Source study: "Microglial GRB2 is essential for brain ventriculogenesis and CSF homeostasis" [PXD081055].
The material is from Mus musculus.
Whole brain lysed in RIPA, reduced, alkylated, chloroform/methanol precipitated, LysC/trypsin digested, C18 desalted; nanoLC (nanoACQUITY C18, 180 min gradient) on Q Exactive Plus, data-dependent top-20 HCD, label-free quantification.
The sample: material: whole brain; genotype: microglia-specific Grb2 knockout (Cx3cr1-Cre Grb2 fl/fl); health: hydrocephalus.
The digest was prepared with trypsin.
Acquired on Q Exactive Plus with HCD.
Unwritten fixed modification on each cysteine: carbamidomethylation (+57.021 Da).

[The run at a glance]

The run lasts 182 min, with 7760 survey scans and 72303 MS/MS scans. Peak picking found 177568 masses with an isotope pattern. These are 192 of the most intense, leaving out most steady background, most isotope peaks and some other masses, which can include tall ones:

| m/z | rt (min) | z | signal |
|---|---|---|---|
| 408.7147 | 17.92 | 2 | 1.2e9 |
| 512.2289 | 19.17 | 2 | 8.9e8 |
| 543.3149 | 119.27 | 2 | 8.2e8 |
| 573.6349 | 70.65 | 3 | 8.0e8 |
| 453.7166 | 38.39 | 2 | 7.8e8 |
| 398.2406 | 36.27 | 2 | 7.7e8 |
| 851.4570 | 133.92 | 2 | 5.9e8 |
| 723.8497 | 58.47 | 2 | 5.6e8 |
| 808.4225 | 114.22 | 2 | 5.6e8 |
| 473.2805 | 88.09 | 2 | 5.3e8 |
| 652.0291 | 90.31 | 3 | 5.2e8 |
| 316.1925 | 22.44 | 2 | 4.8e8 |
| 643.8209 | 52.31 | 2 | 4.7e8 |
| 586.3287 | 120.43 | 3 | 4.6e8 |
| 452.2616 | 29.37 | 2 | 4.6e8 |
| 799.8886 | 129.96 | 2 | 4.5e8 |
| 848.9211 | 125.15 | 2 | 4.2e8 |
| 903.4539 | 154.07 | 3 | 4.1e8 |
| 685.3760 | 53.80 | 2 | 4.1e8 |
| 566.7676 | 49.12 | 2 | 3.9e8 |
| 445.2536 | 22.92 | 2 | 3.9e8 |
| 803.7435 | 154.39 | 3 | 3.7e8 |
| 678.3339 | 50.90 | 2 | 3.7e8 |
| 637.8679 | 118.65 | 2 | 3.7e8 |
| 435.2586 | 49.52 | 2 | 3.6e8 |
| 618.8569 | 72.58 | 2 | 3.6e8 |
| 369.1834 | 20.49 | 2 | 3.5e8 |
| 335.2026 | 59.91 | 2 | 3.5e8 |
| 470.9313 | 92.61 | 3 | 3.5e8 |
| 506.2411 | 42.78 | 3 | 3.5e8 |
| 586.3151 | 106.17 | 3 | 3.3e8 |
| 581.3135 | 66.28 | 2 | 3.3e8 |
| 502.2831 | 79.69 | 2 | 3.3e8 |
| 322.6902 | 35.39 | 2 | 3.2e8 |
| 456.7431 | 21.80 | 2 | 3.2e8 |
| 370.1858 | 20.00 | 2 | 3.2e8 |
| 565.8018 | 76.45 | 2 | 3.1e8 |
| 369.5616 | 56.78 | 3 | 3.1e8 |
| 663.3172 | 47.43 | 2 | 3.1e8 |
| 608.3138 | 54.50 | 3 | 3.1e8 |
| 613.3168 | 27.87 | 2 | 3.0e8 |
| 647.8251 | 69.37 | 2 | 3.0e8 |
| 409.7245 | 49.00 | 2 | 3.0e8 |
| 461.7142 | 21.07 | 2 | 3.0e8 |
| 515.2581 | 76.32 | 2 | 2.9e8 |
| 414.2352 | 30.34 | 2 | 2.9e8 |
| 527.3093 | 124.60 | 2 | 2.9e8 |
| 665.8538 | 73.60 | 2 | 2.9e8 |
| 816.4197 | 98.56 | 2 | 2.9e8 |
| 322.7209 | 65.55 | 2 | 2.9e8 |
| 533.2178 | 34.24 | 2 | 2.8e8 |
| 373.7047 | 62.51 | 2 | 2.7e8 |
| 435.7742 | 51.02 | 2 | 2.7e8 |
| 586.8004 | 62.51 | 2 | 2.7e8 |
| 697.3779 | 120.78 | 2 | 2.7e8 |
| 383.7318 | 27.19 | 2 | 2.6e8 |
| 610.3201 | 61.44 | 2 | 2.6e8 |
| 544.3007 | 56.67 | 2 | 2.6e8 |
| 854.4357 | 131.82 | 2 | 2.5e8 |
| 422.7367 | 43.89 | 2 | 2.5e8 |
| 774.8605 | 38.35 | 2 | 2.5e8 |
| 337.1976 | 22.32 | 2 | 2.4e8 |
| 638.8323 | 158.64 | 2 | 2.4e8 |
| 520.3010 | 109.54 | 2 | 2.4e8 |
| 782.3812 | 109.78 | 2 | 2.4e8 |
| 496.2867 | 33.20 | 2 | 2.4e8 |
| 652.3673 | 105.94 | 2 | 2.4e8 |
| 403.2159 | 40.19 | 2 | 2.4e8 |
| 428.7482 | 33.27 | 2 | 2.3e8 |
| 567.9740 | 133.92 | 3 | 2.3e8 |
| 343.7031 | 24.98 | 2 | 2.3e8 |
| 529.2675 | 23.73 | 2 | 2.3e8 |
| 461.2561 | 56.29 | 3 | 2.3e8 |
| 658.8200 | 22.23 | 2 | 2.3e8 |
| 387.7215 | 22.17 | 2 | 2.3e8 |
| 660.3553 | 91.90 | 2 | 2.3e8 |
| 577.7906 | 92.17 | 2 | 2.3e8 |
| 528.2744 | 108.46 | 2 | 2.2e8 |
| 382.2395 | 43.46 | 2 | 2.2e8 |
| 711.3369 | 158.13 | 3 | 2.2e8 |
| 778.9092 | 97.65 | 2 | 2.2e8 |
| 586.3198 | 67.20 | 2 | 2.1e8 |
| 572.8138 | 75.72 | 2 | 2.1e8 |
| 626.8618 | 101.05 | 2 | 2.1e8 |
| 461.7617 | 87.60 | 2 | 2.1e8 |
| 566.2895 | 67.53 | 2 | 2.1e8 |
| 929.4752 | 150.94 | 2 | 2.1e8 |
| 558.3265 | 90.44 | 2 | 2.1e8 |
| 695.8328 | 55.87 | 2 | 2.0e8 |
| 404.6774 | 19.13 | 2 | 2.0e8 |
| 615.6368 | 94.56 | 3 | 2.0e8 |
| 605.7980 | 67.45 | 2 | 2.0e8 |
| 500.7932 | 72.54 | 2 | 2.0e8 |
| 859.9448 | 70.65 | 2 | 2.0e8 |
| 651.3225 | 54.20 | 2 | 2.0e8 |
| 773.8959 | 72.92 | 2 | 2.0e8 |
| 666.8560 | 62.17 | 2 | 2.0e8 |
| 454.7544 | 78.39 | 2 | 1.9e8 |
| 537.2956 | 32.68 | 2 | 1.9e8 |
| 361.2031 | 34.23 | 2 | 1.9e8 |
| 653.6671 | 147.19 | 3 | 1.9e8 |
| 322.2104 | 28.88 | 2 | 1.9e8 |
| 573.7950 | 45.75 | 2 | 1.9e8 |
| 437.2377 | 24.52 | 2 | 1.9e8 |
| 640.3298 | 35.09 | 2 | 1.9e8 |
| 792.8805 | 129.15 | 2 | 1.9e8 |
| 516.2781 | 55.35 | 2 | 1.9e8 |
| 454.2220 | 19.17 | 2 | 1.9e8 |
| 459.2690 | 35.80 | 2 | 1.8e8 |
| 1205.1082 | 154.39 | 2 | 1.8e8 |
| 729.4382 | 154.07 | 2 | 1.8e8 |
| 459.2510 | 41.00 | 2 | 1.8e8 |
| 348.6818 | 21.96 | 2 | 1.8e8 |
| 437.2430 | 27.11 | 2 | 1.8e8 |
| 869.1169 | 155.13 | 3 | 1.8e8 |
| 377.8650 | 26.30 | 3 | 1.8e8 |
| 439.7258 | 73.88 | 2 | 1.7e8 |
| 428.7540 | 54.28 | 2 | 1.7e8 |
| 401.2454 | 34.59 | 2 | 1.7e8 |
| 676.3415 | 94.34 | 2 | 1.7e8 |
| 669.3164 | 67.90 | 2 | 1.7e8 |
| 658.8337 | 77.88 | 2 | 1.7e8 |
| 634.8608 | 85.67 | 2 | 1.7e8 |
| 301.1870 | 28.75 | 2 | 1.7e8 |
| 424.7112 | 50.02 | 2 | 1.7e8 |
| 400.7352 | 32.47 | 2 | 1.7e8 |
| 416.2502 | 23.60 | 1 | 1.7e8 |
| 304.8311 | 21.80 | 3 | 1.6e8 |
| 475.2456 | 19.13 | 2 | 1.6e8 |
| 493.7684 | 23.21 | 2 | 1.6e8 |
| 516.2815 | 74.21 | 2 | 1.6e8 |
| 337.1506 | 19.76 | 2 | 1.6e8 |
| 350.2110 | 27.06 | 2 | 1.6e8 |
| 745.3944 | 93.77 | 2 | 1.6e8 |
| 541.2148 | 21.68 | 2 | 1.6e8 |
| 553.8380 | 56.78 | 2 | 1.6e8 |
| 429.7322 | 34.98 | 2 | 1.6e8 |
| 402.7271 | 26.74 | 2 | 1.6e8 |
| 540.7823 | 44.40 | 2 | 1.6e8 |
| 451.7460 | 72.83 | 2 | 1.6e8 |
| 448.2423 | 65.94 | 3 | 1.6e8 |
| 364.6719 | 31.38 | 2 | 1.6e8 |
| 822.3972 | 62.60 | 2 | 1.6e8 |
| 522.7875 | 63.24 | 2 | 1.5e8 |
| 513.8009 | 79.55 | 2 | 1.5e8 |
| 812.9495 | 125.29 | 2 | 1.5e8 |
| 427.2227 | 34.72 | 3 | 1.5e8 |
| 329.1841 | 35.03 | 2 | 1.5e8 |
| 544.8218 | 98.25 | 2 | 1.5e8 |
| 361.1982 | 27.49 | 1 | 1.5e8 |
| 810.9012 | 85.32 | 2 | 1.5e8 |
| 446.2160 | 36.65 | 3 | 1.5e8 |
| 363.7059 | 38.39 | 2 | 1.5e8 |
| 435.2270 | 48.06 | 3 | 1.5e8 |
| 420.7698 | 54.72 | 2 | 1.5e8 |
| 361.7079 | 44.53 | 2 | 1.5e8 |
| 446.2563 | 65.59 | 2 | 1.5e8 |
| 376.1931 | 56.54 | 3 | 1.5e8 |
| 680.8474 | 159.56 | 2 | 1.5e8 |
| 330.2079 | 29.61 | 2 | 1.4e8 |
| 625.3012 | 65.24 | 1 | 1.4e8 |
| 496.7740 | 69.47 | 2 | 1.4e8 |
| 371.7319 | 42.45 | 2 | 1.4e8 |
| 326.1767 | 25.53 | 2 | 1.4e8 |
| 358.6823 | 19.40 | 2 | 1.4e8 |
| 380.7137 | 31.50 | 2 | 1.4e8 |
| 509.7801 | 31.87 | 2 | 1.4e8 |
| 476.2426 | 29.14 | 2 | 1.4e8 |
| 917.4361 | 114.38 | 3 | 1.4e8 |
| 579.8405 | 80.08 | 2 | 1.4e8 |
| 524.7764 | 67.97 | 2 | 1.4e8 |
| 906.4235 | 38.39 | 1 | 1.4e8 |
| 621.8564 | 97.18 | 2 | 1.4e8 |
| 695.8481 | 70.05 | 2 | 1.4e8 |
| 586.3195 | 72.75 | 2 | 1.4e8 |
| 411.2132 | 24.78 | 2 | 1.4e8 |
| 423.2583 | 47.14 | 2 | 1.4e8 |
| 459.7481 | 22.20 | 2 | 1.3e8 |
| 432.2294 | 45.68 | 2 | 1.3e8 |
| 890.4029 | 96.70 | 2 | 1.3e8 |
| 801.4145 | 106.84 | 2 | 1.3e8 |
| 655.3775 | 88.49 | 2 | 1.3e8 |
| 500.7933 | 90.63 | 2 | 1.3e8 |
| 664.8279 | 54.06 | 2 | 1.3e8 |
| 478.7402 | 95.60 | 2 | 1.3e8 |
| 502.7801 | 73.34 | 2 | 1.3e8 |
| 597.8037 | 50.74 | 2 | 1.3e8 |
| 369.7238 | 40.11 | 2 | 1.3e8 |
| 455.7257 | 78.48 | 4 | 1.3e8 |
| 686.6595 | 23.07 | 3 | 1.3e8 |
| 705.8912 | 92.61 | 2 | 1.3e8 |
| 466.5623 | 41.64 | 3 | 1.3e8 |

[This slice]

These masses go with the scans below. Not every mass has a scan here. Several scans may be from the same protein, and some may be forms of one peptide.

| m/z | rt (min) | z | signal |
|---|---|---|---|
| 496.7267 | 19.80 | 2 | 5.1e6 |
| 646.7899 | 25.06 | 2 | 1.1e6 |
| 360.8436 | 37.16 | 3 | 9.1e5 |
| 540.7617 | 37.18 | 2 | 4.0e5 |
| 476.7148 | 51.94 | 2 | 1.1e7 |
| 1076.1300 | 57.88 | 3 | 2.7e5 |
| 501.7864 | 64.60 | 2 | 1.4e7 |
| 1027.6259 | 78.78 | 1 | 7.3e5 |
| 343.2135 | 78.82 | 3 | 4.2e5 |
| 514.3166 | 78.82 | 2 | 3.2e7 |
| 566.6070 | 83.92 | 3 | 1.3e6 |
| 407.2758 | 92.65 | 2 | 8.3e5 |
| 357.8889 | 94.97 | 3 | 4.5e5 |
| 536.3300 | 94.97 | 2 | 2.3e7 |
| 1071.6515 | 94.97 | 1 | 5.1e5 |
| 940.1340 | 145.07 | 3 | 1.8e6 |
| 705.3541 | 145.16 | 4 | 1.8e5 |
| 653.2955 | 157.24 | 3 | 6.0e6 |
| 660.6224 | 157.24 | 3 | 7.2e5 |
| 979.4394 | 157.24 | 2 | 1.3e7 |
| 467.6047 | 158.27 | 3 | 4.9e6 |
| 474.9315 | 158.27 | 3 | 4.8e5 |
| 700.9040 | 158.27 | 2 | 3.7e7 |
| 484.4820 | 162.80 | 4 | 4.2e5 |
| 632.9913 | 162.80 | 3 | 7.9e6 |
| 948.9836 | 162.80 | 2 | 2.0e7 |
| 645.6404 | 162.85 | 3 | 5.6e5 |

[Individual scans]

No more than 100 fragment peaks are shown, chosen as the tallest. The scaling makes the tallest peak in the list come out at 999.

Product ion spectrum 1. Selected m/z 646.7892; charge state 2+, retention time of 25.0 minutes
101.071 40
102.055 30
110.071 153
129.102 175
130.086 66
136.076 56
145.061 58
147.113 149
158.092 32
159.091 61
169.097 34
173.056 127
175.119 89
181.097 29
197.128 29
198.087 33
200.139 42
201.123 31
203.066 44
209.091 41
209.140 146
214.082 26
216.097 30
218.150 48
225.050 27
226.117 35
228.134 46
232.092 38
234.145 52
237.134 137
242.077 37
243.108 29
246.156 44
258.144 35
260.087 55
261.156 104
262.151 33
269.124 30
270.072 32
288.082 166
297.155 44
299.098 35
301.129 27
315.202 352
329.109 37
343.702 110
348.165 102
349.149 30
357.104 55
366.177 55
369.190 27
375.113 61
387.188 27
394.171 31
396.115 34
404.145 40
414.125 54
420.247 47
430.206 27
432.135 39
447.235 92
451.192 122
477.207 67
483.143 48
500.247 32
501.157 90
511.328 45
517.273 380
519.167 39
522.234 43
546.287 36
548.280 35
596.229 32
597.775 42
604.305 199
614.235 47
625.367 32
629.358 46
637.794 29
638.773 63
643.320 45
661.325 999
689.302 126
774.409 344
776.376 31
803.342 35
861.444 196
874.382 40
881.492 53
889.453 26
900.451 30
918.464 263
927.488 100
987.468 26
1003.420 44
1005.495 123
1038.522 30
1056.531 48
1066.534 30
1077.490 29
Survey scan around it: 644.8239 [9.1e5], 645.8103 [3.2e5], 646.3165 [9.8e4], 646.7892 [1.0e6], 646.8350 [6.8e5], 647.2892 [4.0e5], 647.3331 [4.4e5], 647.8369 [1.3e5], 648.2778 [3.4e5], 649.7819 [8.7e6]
Marked peaks:
* 145.061 = a2
* 158.092 = y1-NH3
* 173.056 = b2
* 175.119 = y1
* 201.123 = int(SL)
* 203.066 = int(DS)
* 214.082 = int(SGS-H2O)
* 232.092 = int(SGS)
* 258.144 = int(GSL)
* 260.087 = a3
* 262.151 = y2
* 270.072 = b3-H2O
* 288.082 = b3
* 357.104 = b4-H2O
* 375.113 = b4
* 414.125 = b5-H2O
* 432.135 = b5
* 500.247 = y5-NH3
* 501.157 = b6-H2O
* 517.273 = y5
* 519.167 = b6
* 604.305 = y6
* 614.235 = b7-H2O
* 643.320 = y7-H2O
* 661.325 = y7
* 774.409 = y8
* 861.444 = y9
* 900.451 = y10-H2O
* 918.464 = y10
* 1005.495 = y11
Putative IDs:
  DGDSGSLGSPSASR (confidence 99%)
Probably mixed in: HVEPGNAAIQEK, 2+, precursor 646.83. Ions: y1 147.113, b2 237.134, b3 366.177, b9 889.453, y9 927.488, y10 1056.531

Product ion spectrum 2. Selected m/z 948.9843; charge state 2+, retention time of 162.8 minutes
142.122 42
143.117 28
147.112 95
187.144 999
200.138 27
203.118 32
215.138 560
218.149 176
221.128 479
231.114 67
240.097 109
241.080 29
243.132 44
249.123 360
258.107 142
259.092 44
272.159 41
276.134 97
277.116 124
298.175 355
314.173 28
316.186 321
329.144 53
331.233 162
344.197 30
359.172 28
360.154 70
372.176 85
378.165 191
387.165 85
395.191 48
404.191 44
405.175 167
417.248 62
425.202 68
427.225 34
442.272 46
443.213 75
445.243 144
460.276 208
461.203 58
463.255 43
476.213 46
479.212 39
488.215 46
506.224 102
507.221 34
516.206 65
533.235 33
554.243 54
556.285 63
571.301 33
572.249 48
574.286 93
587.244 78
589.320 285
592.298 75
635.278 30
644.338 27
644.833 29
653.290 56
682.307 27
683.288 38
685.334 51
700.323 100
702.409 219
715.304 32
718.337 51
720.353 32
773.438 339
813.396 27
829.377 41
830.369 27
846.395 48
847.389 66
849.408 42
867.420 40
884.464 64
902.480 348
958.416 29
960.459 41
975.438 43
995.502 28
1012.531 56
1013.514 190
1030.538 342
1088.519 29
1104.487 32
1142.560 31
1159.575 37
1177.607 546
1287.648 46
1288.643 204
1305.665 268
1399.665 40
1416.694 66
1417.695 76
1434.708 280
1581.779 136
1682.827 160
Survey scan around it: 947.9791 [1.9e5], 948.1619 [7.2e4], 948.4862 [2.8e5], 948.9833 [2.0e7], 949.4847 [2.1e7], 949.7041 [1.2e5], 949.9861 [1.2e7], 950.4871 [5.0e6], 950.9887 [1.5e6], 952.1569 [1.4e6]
Marked peaks:
* 147.112 = y1
* 187.144 = a2
* 200.138 = y2-H2O
* 215.138 = b2
* 218.149 = y2
* 221.128 = int(TF-CO)
* 231.114 = int(TF-H2O)
* 240.097 = int(EQ-H2O)
* 241.080 = int(EE-H2O)
* 243.132 = int(LE)
* 249.123 = int(TF)
* 258.107 = int(EQ)
* 259.092 = int(EE)
* 276.134 = int(QF)
* 277.116 = int(FE)
* 298.175 = b3-H2O
* 316.186 = b3
* 329.144 = int(QEA)
* 331.233 = y3
* 360.154 = int(TFE-H2O)
* 372.176 = int(LEE)
* 378.165 = int(TFE)
* 387.165 = int(FEQ-H2O)
* 404.191 = int(QFQ)
* 405.175 = int(FEQ)
* 443.213 = int(EALE)
* 445.243 = b4-H2O
* 460.276 = y4
* 463.255 = b4
* 476.213 = int(FQEA)
* 506.224 = int(TFEQ)
* 533.235 = int(EQFQ)
* 571.301 = y5-H2O
* 574.286 = b5-H2O
* 589.320 = y5
* 592.298 = b5
* 720.353 = b6
* 773.438 = y7
* 849.408 = b7-H2O
* 867.420 = b7
* 884.464 = y8-H2O
* 902.480 = y8
* 1012.531 = y9-H2O
* 1013.514 = y9-NH3
* 1030.538 = y9
* 1177.607 = y10
* 1287.648 = y11-H2O
* 1288.643 = y11-NH3
* 1305.665 = y11
* 1416.694 = y12-H2O
* 1417.695 = y12-H2O 13C
* 1434.708 = y12
* 1581.779 = y13
* 1682.827 = y14
Putative IDs:
  TITFEQFQEALEELAK (confidence 99%)

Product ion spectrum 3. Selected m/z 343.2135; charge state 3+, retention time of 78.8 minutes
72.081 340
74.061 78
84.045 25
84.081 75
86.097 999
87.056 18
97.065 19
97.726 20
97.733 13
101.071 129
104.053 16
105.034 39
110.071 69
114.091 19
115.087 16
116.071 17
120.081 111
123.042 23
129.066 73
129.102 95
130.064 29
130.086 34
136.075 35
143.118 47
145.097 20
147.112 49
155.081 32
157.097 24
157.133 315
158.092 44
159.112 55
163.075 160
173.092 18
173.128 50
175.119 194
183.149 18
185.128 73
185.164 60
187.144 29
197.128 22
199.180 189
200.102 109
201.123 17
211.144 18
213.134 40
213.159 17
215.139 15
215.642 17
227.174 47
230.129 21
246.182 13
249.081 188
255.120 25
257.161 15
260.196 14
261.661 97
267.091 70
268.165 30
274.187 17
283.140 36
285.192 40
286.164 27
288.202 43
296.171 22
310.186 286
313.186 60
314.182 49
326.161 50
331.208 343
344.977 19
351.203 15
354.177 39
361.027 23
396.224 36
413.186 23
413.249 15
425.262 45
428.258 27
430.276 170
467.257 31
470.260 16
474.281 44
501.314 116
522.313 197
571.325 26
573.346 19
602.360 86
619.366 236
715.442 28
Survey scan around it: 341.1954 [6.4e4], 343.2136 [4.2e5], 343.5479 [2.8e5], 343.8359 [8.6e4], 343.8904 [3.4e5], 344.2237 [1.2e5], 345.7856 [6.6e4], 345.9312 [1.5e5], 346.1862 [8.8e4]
Marked peaks:
* 72.081 = V immonium
* 74.061 = T immonium
* 86.097 = L/I immonium
* 101.071 = a2
* 129.066 = b2
* 129.102 = int(VG-CO)
* 145.097 = int(TA-CO)
* 155.081 = int(TA-H2O)
* 157.097 = int(VG)
* 157.133 = int(AL-CO)
* 158.092 = y1-NH3
* 173.092 = int(TA)
* 175.119 = y1
* 185.128 = int(AL)
* 187.144 = int(IT-CO)
* 197.128 = int(IT-H2O)
* 199.180 = int(LI-CO)
* 200.102 = b3
* 215.139 = int(IT)
* 215.642 = y4++
* 227.174 = int(LI)
* 257.161 = y2-NH3
* 274.187 = y2
* 285.192 = a4
* 313.186 = b4
* 314.182 = y3-NH3
* 331.208 = y3
* 413.249 = y4-NH3
* 430.276 = y4
* 501.314 = y5
* 602.360 = y6
* 715.442 = y7
Putative IDs:
  GAALITAVGVR (confidence 99%)

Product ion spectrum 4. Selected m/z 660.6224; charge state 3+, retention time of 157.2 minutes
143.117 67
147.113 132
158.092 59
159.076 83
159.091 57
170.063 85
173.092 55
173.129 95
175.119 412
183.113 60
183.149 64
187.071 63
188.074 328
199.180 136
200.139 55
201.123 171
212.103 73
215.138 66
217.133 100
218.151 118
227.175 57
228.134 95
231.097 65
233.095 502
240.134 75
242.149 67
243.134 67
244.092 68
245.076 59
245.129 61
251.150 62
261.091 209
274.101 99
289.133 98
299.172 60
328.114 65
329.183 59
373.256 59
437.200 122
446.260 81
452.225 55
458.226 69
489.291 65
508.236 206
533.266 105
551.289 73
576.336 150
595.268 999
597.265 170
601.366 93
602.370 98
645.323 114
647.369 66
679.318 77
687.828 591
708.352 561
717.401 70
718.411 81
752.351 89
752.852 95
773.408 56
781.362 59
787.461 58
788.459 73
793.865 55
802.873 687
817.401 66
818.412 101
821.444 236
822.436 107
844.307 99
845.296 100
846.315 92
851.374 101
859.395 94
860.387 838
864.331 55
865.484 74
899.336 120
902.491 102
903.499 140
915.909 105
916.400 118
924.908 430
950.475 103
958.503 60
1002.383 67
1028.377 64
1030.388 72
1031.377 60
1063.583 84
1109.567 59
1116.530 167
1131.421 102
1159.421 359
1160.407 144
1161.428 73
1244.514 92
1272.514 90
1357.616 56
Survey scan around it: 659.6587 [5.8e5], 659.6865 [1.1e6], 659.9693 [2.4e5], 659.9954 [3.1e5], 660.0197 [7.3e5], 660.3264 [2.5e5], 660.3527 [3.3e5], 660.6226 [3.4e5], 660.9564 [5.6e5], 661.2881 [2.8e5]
Marked peaks:
* 158.092 = y1-NH3
* 159.076 = int(SA)
* 173.129 = int(LS-CO)
* 175.119 = y1
* 183.113 = int(LS-H2O)
* 199.180 = int(LL-CO)
* 201.123 = int(LS)
* 215.138 = int(EL-CO)
* 217.133 = int(PF-CO)
* 227.175 = int(LL)
* 233.095 = a2
* 243.134 = int(EL)
* 245.076 = int(ED)
* 245.129 = int(PF)
* 261.091 = b2
* 289.133 = y2-NH3
* 437.200 = y3
* 508.236 = y4
* 595.268 = y5
* 645.323 = int(PFSAEL)
* 708.352 = y6
* 752.351 = y13++
* 752.852 = y13++ 13C
* 793.865 = y14-H2O++
* 802.873 = y14++
* 821.444 = y7
* 851.374 = y15-H2O++
* 860.387 = y15++
* 915.909 = y16-H2O++
* 916.400 = y16-NH3++
* 924.908 = y16++
* 950.475 = y8
* 1002.383 = a9
* 1030.388 = b9
* 1131.421 = a10
* 1159.421 = b10
* 1244.514 = a11
* 1272.514 = b11
Putative IDs:
  MEDTEPFSAELLSAMMR plus a sodium ion in place of a proton (+21.982 Da), site not determined (confidence 90%)

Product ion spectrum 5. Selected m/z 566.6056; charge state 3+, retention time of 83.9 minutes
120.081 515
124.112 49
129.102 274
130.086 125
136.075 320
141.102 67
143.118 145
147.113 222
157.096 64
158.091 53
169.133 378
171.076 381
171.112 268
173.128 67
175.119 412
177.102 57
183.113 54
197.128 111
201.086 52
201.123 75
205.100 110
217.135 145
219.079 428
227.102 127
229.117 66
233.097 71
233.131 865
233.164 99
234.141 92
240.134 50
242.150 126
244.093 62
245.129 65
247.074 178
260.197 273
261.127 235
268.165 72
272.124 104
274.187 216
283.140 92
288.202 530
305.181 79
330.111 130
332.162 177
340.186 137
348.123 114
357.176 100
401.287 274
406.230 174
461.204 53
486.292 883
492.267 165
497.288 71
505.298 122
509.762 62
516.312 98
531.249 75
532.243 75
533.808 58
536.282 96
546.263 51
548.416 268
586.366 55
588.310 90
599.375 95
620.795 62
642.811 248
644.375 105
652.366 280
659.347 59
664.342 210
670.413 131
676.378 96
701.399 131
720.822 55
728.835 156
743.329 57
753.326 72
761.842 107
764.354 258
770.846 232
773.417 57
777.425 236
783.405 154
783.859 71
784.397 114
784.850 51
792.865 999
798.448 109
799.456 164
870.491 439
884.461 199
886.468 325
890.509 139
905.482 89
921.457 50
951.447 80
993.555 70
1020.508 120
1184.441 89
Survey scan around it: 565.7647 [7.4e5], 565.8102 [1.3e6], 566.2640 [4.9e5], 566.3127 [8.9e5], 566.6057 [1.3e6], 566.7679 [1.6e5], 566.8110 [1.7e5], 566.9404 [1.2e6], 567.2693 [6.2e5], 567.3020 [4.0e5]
Marked peaks:
* 136.075 = Y immonium
* 143.118 = a2
* 158.091 = y1-NH3
* 171.112 = b2
* 175.119 = y1
* 242.150 = b3
* 288.202 = y2
* 357.176 = int(QDI)
* 401.287 = y3
* 516.312 = y4
* 644.375 = y5
* 728.835 = y12++
* 764.354 = y13++
* 773.417 = y6
* 783.859 = y14-H2O++
* 792.865 = y14++
Putative IDs:
  IGAGDYQPTEQDILR and a sodium ion in place of a proton (+21.982 Da), position not fixed by the fragments (confidence 90%)

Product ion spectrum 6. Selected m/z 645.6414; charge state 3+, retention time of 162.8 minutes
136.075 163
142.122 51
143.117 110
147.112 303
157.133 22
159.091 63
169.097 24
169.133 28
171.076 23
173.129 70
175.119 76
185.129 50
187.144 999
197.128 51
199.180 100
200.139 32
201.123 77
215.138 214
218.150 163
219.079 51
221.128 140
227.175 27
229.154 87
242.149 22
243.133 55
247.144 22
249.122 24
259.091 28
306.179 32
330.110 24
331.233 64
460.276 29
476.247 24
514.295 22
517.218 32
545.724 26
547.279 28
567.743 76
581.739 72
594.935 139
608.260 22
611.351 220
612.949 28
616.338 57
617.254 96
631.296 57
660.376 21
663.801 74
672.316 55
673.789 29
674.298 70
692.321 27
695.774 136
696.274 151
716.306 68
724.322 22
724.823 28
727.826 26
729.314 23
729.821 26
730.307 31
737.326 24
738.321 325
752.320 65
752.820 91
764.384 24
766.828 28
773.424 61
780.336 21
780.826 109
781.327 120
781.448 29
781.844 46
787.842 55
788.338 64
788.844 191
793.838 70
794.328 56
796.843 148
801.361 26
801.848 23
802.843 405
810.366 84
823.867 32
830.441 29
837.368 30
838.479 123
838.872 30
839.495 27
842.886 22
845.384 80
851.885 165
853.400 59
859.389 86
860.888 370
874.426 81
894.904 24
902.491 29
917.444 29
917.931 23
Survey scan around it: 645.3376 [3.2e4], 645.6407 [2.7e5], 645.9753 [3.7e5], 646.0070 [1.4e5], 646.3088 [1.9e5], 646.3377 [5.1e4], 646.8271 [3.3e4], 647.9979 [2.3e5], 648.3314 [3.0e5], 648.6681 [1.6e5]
Relative to scan 2, this peptide measures about 37.95 Da heavier. The peaks in common include scan 2's b2, y1, y2, y3, y4 and y8.
Marked peaks:
* 147.112 = y1
* 187.144 = a2
* 197.128 = b2-H2O
* 200.139 = y2-H2O
* 201.123 = y2-NH3
* 215.138 = b2
* 218.150 = y2
* 331.233 = y3
* 460.276 = y4
* 727.826 = y12-H2O++
* 801.361 = y13-H2O++
* 801.848 = y13-NH3++
* 810.366 = y13++
* 851.885 = y14-H2O++
* 860.888 = y14++
* 902.491 = y8
* 917.444 = y15++
Putative IDs:
  TITFEQFQEALEELAK and a calcium ion in place of two protons (+37.947 Da), position not fixed by the fragments (confidence 90%)

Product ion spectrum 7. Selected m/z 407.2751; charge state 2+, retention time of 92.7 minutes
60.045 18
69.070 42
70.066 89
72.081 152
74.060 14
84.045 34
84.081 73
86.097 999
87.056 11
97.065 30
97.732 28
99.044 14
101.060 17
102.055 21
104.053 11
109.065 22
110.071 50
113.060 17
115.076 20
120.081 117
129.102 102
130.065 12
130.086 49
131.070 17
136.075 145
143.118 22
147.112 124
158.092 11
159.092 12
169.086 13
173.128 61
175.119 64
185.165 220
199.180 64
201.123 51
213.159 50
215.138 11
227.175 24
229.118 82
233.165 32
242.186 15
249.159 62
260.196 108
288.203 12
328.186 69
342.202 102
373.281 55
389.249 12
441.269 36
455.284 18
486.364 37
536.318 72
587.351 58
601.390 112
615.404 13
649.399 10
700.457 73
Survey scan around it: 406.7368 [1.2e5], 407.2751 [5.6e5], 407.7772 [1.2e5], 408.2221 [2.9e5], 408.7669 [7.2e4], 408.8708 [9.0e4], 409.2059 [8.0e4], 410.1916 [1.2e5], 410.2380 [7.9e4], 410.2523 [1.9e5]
Marked peaks:
* 72.081 = V immonium
* 84.081 = K-NH3 immonium
* 86.097 = L/I immonium
* 129.102 = y1-H2O
* 130.086 = y1-NH3
* 147.112 = y1
* 185.165 = a2
* 199.180 = int(IL-CO)
* 201.123 = int(DI-CO)
* 213.159 = b2
* 227.175 = int(IL)
* 229.118 = int(DI)
* 242.186 = y2-H2O
* 260.196 = y2
* 328.186 = b3
* 342.202 = int(DIL)
* 373.281 = y3
* 441.269 = b4
* 455.284 = int(DILL)
* 486.364 = y4
* 601.390 = y5
* 700.457 = y6
Putative IDs:
  IVDILLK (confidence 99%)

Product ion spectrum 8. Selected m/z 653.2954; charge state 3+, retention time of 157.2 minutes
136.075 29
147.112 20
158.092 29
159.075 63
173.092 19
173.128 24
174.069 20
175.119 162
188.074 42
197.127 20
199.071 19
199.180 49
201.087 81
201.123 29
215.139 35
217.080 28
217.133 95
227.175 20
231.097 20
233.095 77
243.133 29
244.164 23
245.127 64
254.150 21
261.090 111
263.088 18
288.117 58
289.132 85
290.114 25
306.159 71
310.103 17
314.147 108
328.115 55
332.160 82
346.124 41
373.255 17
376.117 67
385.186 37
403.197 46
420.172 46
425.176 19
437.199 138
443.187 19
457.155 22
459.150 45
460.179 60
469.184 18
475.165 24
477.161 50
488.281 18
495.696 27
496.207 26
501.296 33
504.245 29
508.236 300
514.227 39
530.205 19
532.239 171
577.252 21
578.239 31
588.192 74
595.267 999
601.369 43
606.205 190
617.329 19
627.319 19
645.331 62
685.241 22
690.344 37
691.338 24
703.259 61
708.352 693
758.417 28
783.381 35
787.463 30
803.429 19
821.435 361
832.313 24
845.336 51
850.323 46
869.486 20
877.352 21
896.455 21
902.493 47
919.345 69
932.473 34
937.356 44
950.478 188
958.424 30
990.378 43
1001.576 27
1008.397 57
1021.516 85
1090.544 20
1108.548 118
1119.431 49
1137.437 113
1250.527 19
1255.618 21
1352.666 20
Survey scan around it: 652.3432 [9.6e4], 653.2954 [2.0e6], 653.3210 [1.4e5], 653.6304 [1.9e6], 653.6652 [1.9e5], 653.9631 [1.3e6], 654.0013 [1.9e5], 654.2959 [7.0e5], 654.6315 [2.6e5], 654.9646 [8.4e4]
Compared with scan 4, the neutral mass is about 21.98 Da lighter. The peaks in common include scan 4's b2, y1, y3, y4, y5, y6, y7 and y8. Shifted by that mass: that scan's b9 to 1008.397, b10 to 1137.437, b11 to 1250.527.
Marked peaks:
* 158.092 = y1-NH3
* 159.075 = int(SA)
* 173.092 = int(AE-CO)
* 173.128 = int(LS-CO)
* 175.119 = y1
* 199.071 = int(DT-H2O)
* 199.180 = int(LL-CO)
* 201.087 = int(AE)
* 201.123 = int(LS)
* 215.139 = int(EL-CO)
* 217.080 = int(DT)
* 217.133 = int(PF-CO)
* 227.175 = int(LL)
* 231.097 = int(TE)
* 233.095 = a2
* 243.133 = int(EL)
* 245.127 = int(PF)
* 261.090 = b2
* 263.088 = int(MM)
* 288.117 = int(SAE)
* 289.132 = y2-NH3
* 290.114 = int(SAM)
* 306.159 = y2
* 314.147 = int(PFS-H2O)
* 328.115 = int(EDT-H2O)
* 332.160 = int(PFS)
* 346.124 = int(EDT)
* 376.117 = b3
* 403.197 = int(PFSA)
* 420.172 = y3-NH3
* 437.199 = y3
* 459.150 = b4-H2O
* 475.165 = int(EDTE)
* 477.161 = b4
* 508.236 = y4
* 532.239 = int(PFSAE)
* 577.252 = y5-H2O
* 578.239 = y5-NH3
* 588.192 = b5-H2O
* 595.267 = y5
* 606.205 = b5
* 690.344 = y6-H2O
* 703.259 = b6
* 708.352 = y6
* 803.429 = y7-H2O
* 821.435 = y7
* 832.313 = b7-H2O
* 850.323 = b7
* 919.345 = b8-H2O
* 932.473 = y8-H2O
* 937.356 = b8
* 950.478 = y8
* 990.378 = b9-H2O
* 1008.397 = b9
* 1021.516 = y9
* 1090.544 = y10-H2O
* 1108.548 = y10
* 1119.431 = b10-H2O
* 1137.437 = b10
* 1250.527 = b11
* 1255.618 = y11
* 1352.666 = y12
Putative IDs:
  MEDTEPFSAELLSAMMR (confidence 99%)

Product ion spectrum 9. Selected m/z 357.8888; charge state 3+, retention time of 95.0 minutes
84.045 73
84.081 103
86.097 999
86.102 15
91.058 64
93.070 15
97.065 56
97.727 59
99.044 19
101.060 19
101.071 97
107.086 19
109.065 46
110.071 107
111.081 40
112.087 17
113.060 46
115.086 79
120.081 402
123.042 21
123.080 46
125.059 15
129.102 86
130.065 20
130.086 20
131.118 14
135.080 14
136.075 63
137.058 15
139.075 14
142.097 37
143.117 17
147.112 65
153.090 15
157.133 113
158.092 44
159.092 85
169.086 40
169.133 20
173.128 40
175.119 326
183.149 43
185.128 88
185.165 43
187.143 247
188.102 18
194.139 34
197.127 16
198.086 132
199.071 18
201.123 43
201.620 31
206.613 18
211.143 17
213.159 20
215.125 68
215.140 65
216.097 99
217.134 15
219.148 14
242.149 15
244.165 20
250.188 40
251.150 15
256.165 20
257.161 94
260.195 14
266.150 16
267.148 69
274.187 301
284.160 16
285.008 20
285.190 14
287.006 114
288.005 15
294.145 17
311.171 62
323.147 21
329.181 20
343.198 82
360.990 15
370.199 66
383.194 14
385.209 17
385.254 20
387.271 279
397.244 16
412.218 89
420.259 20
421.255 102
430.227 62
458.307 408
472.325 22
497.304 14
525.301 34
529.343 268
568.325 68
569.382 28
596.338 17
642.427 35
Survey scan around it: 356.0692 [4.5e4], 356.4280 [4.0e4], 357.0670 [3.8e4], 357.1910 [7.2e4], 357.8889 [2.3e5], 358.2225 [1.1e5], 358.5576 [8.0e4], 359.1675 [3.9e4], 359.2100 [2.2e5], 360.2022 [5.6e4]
Marked peaks:
* 84.045 = Q-NH3 immonium
* 86.097 = L/I immonium
* 101.071 = Q immonium
* 112.087 = R-NH3 immonium
* 157.133 = int(LA-CO)
* 158.092 = y1-NH3
* 173.128 = int(SL-CO)
* 175.119 = y1
* 185.128 = int(LA)
* 185.165 = int(IV-CO)
* 187.143 = a2
* 188.102 = int(QS-CO)
* 194.139 = y3++
* 197.127 = b2-H2O
* 198.086 = int(QS-H2O)
* 201.123 = int(SL)
* 213.159 = int(IV)
* 215.140 = b2
* 216.097 = int(QS)
* 242.149 = int(IQ)
* 256.165 = int(LAA)
* 257.161 = y2-NH3
* 274.187 = y2
* 311.171 = int(IQS-H2O)
* 329.181 = int(IQS)
* 343.198 = b3
* 387.271 = y3
* 412.218 = b4-H2O
* 420.259 = y8-H2O++
* 430.227 = b4
* 458.307 = y4
* 525.301 = b5-H2O
* 529.343 = y5
* 596.338 = b6-H2O
* 642.427 = y6
Putative IDs:
  TIQSLAAIVR (confidence 99%)

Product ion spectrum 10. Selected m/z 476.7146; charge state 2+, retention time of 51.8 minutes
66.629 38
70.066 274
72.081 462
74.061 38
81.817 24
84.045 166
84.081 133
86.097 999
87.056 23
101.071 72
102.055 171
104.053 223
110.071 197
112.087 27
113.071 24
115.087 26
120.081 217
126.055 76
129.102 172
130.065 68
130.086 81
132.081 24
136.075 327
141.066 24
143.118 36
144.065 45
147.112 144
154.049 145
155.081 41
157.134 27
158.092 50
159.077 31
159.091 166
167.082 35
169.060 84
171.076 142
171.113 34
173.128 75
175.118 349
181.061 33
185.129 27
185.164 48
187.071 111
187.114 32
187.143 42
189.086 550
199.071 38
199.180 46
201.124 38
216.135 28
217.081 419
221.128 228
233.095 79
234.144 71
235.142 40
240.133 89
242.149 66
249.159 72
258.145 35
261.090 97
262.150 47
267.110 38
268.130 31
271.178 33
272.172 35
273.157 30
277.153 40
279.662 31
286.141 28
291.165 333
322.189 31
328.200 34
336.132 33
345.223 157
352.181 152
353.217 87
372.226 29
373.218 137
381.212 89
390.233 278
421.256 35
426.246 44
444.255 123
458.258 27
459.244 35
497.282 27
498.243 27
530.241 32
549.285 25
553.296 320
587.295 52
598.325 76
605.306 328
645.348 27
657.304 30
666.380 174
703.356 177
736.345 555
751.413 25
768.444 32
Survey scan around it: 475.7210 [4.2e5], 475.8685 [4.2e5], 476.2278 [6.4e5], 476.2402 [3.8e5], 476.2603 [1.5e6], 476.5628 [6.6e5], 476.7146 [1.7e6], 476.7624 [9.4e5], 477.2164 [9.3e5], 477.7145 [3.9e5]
Marked peaks:
* 84.045 = E-H2O immonium
* 86.097 = L/I immonium
* 102.055 = E immonium
* 104.053 = M immonium
* 112.087 = R-NH3 immonium
* 158.092 = y1-NH3
* 175.118 = y1
* 189.086 = a2
* 199.071 = b2-H2O
* 217.081 = b2
* 271.178 = y2-NH3
* 328.200 = y3-NH3
* 345.223 = y3
* 587.295 = y5-H2O
* 605.306 = y5
* 736.345 = y6
Putative IDs:
  SEMEMGLR (confidence 95%)
Probably mixed in: EGVLYVGSK, 2+, precursor 476.26. Ions: y1 147.112, b2 187.071, y2 234.144, b3 286.141, y3 291.165, y4 390.233, y5 553.296, y6 666.380

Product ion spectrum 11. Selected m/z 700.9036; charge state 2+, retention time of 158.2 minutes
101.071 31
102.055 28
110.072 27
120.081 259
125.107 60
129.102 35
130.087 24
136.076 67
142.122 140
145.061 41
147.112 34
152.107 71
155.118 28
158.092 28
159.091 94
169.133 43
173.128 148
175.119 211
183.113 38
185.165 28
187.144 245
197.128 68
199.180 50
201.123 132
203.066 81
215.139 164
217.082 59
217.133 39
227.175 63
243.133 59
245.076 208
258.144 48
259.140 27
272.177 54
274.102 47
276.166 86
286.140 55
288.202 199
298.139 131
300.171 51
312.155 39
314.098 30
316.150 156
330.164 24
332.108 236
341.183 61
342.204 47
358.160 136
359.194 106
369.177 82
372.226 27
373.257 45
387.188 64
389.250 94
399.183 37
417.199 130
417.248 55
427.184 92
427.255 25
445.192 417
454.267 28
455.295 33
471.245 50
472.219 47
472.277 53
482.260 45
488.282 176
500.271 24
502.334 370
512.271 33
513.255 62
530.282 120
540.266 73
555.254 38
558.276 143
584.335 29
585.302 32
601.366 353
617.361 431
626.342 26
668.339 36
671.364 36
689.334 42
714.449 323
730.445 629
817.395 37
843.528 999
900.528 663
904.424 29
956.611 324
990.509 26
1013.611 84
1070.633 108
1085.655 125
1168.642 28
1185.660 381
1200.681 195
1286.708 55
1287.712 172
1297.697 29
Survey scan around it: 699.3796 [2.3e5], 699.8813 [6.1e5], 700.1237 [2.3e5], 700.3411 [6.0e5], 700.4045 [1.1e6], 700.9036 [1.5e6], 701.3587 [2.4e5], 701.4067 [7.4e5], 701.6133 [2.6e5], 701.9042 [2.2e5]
Marked peaks:
* 102.055 = E immonium
* 158.092 = y1-NH3
* 173.128 = a2
* 175.119 = y1
* 183.113 = b2-H2O
* 187.144 = int(LT-CO)
* 197.128 = int(LT-H2O)
* 199.180 = int(IL-CO)
* 201.123 = b2
* 203.066 = int(SD)
* 215.139 = int(LT)
* 217.082 = int(DE-CO)
* 227.175 = int(IL)
* 243.133 = int(EI)
* 245.076 = int(DE)
* 259.140 = y2-NH3
* 276.166 = y2
* 298.139 = b3-H2O
* 314.098 = int(SDE-H2O)
* 316.150 = b3
* 332.108 = int(SDE)
* 342.204 = int(LID)
* 358.160 = int(DEI)
* 372.226 = y3-NH3
* 389.250 = y3
* 417.199 = a4
* 427.184 = b4-H2O
* 445.192 = b4
* 471.245 = int(DEIL)
* 502.334 = y4
* 530.282 = a5
* 540.266 = b5-H2O
* 558.276 = b5
* 617.361 = y5
* 671.364 = b6
* 730.445 = y6
* 843.528 = y7
* 956.611 = y8
* 1085.655 = y9
* 1200.681 = y10
* 1287.712 = y11
Putative IDs:
  LSDEILIDILTR (confidence 99%)

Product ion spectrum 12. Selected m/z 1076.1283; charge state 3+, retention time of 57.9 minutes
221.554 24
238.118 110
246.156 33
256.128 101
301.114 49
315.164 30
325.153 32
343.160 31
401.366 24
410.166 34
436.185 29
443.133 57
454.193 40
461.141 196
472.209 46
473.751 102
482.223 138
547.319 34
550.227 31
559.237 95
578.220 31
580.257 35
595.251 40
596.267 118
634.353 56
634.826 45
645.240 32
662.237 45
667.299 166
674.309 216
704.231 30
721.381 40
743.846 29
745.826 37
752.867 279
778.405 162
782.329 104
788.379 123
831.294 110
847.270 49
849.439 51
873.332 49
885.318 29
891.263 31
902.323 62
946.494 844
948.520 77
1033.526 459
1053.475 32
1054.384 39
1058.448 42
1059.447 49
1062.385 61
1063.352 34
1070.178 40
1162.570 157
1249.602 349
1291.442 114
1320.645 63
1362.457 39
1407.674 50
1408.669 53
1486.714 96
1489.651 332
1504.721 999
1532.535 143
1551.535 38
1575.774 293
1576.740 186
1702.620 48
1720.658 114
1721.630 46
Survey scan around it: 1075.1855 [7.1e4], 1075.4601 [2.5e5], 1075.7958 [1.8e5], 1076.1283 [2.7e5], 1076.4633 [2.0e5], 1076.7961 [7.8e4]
Marked peaks:
* 238.118 = int(APS-H2O)
* 246.156 = y2
* 256.128 = int(APS)
* 301.114 = b4
* 343.160 = int(PSAS)
* 443.133 = b5-H2O
* 461.141 = b5
* 473.751 = y10++
* 547.319 = y5
* 559.237 = int(PSASES)
* 634.353 = y6
* 721.381 = y7
* 752.867 = y16++
* 778.405 = y8
* 788.379 = y17++
* 847.270 = b8
* 849.439 = y9
* 946.494 = y10
* 1033.526 = y11
* 1162.570 = y12
* 1249.602 = y13
* 1291.442 = b14
* 1320.645 = y14
* 1362.457 = b15
* 1407.674 = y15
* 1408.669 = y15 13C
* 1486.714 = y16-H2O
* 1504.721 = y16
* 1532.535 = b17-H2O
* 1575.774 = y17
* 1720.658 = b19
Putative IDs:
  GEGGCPCESGAGGDASTVAPSASESPAGSSSTLAR picked at isotope +2 (confidence 99%)

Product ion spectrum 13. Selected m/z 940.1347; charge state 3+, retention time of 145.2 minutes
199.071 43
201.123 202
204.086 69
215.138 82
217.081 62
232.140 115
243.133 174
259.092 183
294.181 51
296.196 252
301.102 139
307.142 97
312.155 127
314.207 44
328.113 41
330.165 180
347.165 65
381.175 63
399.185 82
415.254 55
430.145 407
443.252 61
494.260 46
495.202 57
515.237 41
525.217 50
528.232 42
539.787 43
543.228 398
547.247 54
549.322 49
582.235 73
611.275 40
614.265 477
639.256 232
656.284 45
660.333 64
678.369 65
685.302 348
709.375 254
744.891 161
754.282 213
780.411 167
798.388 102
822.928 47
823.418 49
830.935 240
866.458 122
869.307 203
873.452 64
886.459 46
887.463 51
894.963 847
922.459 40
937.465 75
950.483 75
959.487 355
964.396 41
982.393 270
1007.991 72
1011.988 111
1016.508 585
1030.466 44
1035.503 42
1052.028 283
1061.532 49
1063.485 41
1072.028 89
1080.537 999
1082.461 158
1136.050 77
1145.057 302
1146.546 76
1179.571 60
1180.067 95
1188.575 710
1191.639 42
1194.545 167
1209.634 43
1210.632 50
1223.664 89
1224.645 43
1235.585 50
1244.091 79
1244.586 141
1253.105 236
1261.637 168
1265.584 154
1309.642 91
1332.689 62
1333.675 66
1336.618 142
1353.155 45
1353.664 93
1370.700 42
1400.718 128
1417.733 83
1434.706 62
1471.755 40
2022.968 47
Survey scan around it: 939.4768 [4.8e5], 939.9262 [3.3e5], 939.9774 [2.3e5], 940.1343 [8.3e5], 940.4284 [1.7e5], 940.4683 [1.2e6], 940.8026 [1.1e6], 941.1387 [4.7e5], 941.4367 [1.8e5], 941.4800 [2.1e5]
Marked peaks:
* 199.071 = int(ES-H2O)
* 201.123 = b2
* 215.138 = int(LE-CO)
* 217.081 = int(ES)
* 243.133 = int(LE)
* 259.092 = int(EE)
* 296.196 = b3-H2O
* 312.155 = int(SLE-H2O)
* 314.207 = b3
* 330.165 = int(SLE)
* 415.254 = a4
* 443.252 = b4
* 539.787 = y9++
* 549.322 = y4
* 678.369 = y5
* 709.375 = y12++
* 744.891 = y13++
* 780.411 = y14++
* 830.935 = y15++
* 866.458 = y16++
* 886.459 = y17-NH3++
* 894.963 = y17++
* 950.483 = y18-H2O++
* 959.487 = y18++
* 1007.991 = y19-NH3++
* 1016.508 = y19++
* 1030.466 = b10
* 1052.028 = y20++
* 1061.532 = y9-NH3
* 1072.028 = y21-NH3++
* 1080.537 = y21++
* 1136.050 = y22-H2O++
* 1145.057 = y22++
* 1179.571 = y23-H2O++
* 1180.067 = y23-NH3++
* 1188.575 = y23++
* 1191.639 = y10
* 1244.091 = y24-H2O++
* 1244.586 = y24-NH3++
* 1253.105 = y24++
* 1309.642 = y25++
* 1353.155 = y26++
* 1353.664 = y26++ 13C
* 1400.718 = y12-NH3
* 1417.733 = y12
* 1471.755 = y13-NH3
Putative IDs:
  LSLESEGANEGATAAPELSALEEAFRR (confidence 99%)

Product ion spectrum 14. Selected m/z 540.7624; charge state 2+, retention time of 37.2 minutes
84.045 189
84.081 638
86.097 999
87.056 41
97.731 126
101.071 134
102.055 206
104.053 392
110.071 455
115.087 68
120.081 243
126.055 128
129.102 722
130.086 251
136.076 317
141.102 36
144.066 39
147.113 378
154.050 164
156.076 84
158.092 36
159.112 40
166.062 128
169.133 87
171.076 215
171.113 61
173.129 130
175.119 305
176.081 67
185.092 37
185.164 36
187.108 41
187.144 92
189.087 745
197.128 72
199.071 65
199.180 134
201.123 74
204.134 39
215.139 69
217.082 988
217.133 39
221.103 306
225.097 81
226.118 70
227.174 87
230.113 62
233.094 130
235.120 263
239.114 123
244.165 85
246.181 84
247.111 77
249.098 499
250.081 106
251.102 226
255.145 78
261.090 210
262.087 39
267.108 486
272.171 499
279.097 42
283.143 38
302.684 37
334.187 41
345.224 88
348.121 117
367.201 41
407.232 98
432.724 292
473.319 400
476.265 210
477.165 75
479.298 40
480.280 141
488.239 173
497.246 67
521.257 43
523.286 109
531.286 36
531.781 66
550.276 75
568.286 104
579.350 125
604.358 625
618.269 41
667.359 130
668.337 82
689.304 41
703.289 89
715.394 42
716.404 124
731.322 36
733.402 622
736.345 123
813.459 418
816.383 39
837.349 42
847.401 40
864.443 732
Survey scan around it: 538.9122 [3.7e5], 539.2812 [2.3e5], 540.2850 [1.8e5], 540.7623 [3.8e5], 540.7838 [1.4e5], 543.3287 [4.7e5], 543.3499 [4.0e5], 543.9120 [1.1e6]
Relative to scan 10, the neutral mass is about 128.10 Da heavier. Recurring here: scan 10's b2. Moved by the same mass: scan 10's y3 to 473.319 (y4 here), y5 to 733.402 (y6 here), y6 to 864.443 (y7 here).
Marked peaks:
* 84.045 = E-H2O immonium
* 84.081 = K-NH3 immonium
* 86.097 = L/I immonium
* 102.055 = E immonium
* 104.053 = M immonium
* 129.102 = y1-H2O
* 130.086 = y1-NH3
* 147.113 = y1
* 189.087 = a2
* 199.071 = b2-H2O
* 217.082 = b2
* 302.684 = y5++
* 348.121 = b3
* 367.201 = y6++
* 432.724 = y7++
* 473.319 = y4
* 477.165 = b4
* 488.239 = y8-H2O++
* 497.246 = y8++
* 604.358 = y5
* 715.394 = y6-H2O
* 733.402 = y6
* 864.443 = y7
Putative IDs:
  SEMEMGLRK (confidence 99%)

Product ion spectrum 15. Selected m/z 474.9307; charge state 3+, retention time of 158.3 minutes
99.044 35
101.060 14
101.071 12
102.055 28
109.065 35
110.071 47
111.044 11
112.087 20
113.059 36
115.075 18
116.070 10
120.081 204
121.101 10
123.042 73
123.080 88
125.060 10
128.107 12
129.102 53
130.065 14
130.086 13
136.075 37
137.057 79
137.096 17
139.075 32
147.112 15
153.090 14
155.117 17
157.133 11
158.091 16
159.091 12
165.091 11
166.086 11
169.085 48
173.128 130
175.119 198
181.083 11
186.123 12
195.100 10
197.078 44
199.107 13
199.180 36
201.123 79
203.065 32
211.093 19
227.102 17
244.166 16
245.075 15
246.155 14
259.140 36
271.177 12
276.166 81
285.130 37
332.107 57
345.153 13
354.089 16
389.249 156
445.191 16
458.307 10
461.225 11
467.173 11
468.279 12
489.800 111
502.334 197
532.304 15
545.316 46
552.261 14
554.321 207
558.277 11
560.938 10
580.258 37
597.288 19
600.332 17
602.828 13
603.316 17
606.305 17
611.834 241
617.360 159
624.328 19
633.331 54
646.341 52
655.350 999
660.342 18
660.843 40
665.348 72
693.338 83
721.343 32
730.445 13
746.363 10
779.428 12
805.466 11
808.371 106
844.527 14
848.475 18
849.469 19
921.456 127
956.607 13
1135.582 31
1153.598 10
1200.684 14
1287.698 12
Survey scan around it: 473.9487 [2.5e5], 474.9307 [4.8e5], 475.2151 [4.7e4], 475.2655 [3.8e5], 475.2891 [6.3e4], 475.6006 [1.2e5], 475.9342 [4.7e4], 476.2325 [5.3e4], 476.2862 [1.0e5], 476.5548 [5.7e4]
Compared with scan 11, the neutral mass is about 21.98 Da heavier. Recurring here: scan 11's b2, y1, y2, y3, y4, y5, y6 and y8. Shifted by that mass: that scan's b4 to 467.173, b5 to 580.258, b6 to 693.338.
Marked peaks:
* 112.087 = R-NH3 immonium
* 158.091 = y1-NH3
* 173.128 = a2
* 175.119 = y1
* 186.123 = y3-H2O++
* 201.123 = b2
* 203.065 = int(SD)
* 259.140 = y2-NH3
* 276.166 = y2
* 354.089 = int(SDE[Cation:Na])
* 389.249 = y3
* 467.173 = b4
* 502.334 = y4
* 545.316 = y9-H2O++
* 552.261 = a5
* 554.321 = y9++
* 580.258 = b5
* 600.332 = y5-NH3
* 602.828 = y10-H2O++
* 603.316 = y10-NH3++
* 611.834 = y10++
* 617.360 = y5
* 646.341 = y11-H2O++
* 655.350 = y11++
* 665.348 = a6
* 693.338 = b6
* 730.445 = y6
* 921.456 = b8
* 956.607 = y8
Putative IDs:
  LSDEILIDILTR and a sodium ion in place of a proton (+21.982 Da), position not fixed by the fragments (confidence 90%)

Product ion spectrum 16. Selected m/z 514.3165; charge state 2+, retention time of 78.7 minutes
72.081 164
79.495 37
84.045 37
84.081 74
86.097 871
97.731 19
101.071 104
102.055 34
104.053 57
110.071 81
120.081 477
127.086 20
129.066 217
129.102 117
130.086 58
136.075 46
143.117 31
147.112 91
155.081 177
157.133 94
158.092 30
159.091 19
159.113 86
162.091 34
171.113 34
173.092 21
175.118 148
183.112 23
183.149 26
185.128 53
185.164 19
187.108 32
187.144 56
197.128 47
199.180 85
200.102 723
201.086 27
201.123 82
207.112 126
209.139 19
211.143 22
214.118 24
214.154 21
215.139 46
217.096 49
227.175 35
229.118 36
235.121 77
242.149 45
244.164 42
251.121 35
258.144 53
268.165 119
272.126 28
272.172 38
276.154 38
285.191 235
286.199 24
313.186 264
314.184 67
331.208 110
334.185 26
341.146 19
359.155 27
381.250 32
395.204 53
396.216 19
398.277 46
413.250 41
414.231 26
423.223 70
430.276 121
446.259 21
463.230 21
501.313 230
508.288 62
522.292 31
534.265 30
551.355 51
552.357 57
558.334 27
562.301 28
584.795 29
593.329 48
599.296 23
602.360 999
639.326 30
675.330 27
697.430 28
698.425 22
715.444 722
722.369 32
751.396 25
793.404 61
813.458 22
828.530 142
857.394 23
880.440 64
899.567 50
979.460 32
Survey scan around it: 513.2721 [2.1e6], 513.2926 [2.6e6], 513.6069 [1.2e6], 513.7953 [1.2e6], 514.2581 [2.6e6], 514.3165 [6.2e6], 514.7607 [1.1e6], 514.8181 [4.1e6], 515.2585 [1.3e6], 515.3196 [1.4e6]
Same neutral mass as scan 3, in a different charge state and at about the same time. Recurring here: scan 3's b3, b4, y1, y3, y4, y5, y6 and y7.
Marked peaks:
* 72.081 = V immonium
* 86.097 = L/I immonium
* 101.071 = a2
* 129.066 = b2
* 143.117 = int(AV-CO)
* 155.081 = int(TA-H2O)
* 157.133 = int(AL-CO)
* 158.092 = y1-NH3
* 171.113 = int(AV)
* 173.092 = int(TA)
* 175.118 = y1
* 185.128 = int(AL)
* 187.144 = int(IT-CO)
* 197.128 = int(IT-H2O)
* 199.180 = int(LI-CO)
* 200.102 = b3
* 215.139 = int(IT)
* 227.175 = int(LI)
* 285.191 = a4
* 313.186 = b4
* 314.184 = y3-NH3
* 331.208 = y3
* 413.250 = y4-NH3
* 430.276 = y4
* 501.313 = y5
* 602.360 = y6
* 698.425 = y7-NH3
* 715.444 = y7
* 828.530 = y8
* 899.567 = y9
Putative IDs:
  GAALITAVGVR (confidence 99%)

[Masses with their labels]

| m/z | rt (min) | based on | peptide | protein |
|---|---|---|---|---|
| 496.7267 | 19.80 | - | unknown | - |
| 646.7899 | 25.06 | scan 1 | DGDSGSLGSPSASR | Smpd3 |
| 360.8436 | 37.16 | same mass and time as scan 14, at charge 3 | SEMEMGLRK | Hk1 |
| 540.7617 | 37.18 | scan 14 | SEMEMGLRK | Hk1 |
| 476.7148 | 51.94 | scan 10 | SEMEMGLR | Hk1 |
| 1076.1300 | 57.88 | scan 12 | GEGGCPCESGAGGDASTVAPSASESPAGSSSTLAR picked at isotope +2 | Tmem132a |
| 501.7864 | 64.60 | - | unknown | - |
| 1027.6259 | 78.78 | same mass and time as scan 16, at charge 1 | GAALITAVGVR | Hk1 |
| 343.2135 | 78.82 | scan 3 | GAALITAVGVR | Hk1 |
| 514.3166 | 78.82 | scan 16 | GAALITAVGVR | Hk1 |
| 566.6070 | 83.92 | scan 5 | IGAGDYQPTEQDILR + a sodium ion in place of a proton (+21.982 Da) (site open) | Gnao1 |
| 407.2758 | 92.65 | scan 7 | IVDILLK | Vps8 |
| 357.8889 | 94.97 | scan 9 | TIQSLAAIVR | Gnao1 |
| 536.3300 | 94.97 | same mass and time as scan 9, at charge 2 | TIQSLAAIVR | Gnao1 |
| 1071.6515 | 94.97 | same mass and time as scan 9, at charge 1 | TIQSLAAIVR | Gnao1 |
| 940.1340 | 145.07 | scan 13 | LSLESEGANEGATAAPELSALEEAFRR | Tppp |
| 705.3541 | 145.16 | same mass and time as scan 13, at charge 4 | LSLESEGANEGATAAPELSALEEAFRR | Tppp |
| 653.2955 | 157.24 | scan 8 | MEDTEPFSAELLSAMMR | Gnao1 |
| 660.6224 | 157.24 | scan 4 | MEDTEPFSAELLSAMMR with a sodium ion in place of a proton (+21.982 Da) (unlocalised) | Gnao1 |
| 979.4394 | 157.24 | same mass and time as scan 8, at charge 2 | MEDTEPFSAELLSAMMR | Gnao1 |
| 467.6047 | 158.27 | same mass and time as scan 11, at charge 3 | LSDEILIDILTR | Hk1 |
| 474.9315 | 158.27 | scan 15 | LSDEILIDILTR plus a sodium ion in place of a proton (+21.982 Da), site not determined | Hk1 |
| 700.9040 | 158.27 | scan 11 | LSDEILIDILTR | Hk1 |
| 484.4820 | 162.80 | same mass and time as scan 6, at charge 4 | TITFEQFQEALEELAK with a calcium ion in place of two protons (+37.947 Da) (unlocalised) | Tppp |
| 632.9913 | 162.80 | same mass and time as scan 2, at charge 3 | TITFEQFQEALEELAK | Tppp |
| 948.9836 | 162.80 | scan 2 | TITFEQFQEALEELAK | Tppp |
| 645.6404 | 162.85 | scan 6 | TITFEQFQEALEELAK and a calcium ion in place of two protons (+37.947 Da), position not fixed by the fragments | Tppp |

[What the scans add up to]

- Scans 2, 6 and 13: 2 peptides of Tubulin polymerization-promoting protein (Tppp, Q7TQD2). These scans cover residues 30-56 and 109-124 of its 218 residues.
- Scans 3, 10, 11, 14, 15 and 16: 4 peptides of Hexokinase-1 (Hk1, P17710). These scans cover residues 87-98, 549-557 and 956-966 of its 974 residues.
- Scans 4, 5, 8 and 9: 3 peptides of Guanine nucleotide-binding protein G(o) subunit alpha (Gnao1, P18872). These scans cover residues 77-86, 114-130 and 163-177 of its 354 residues.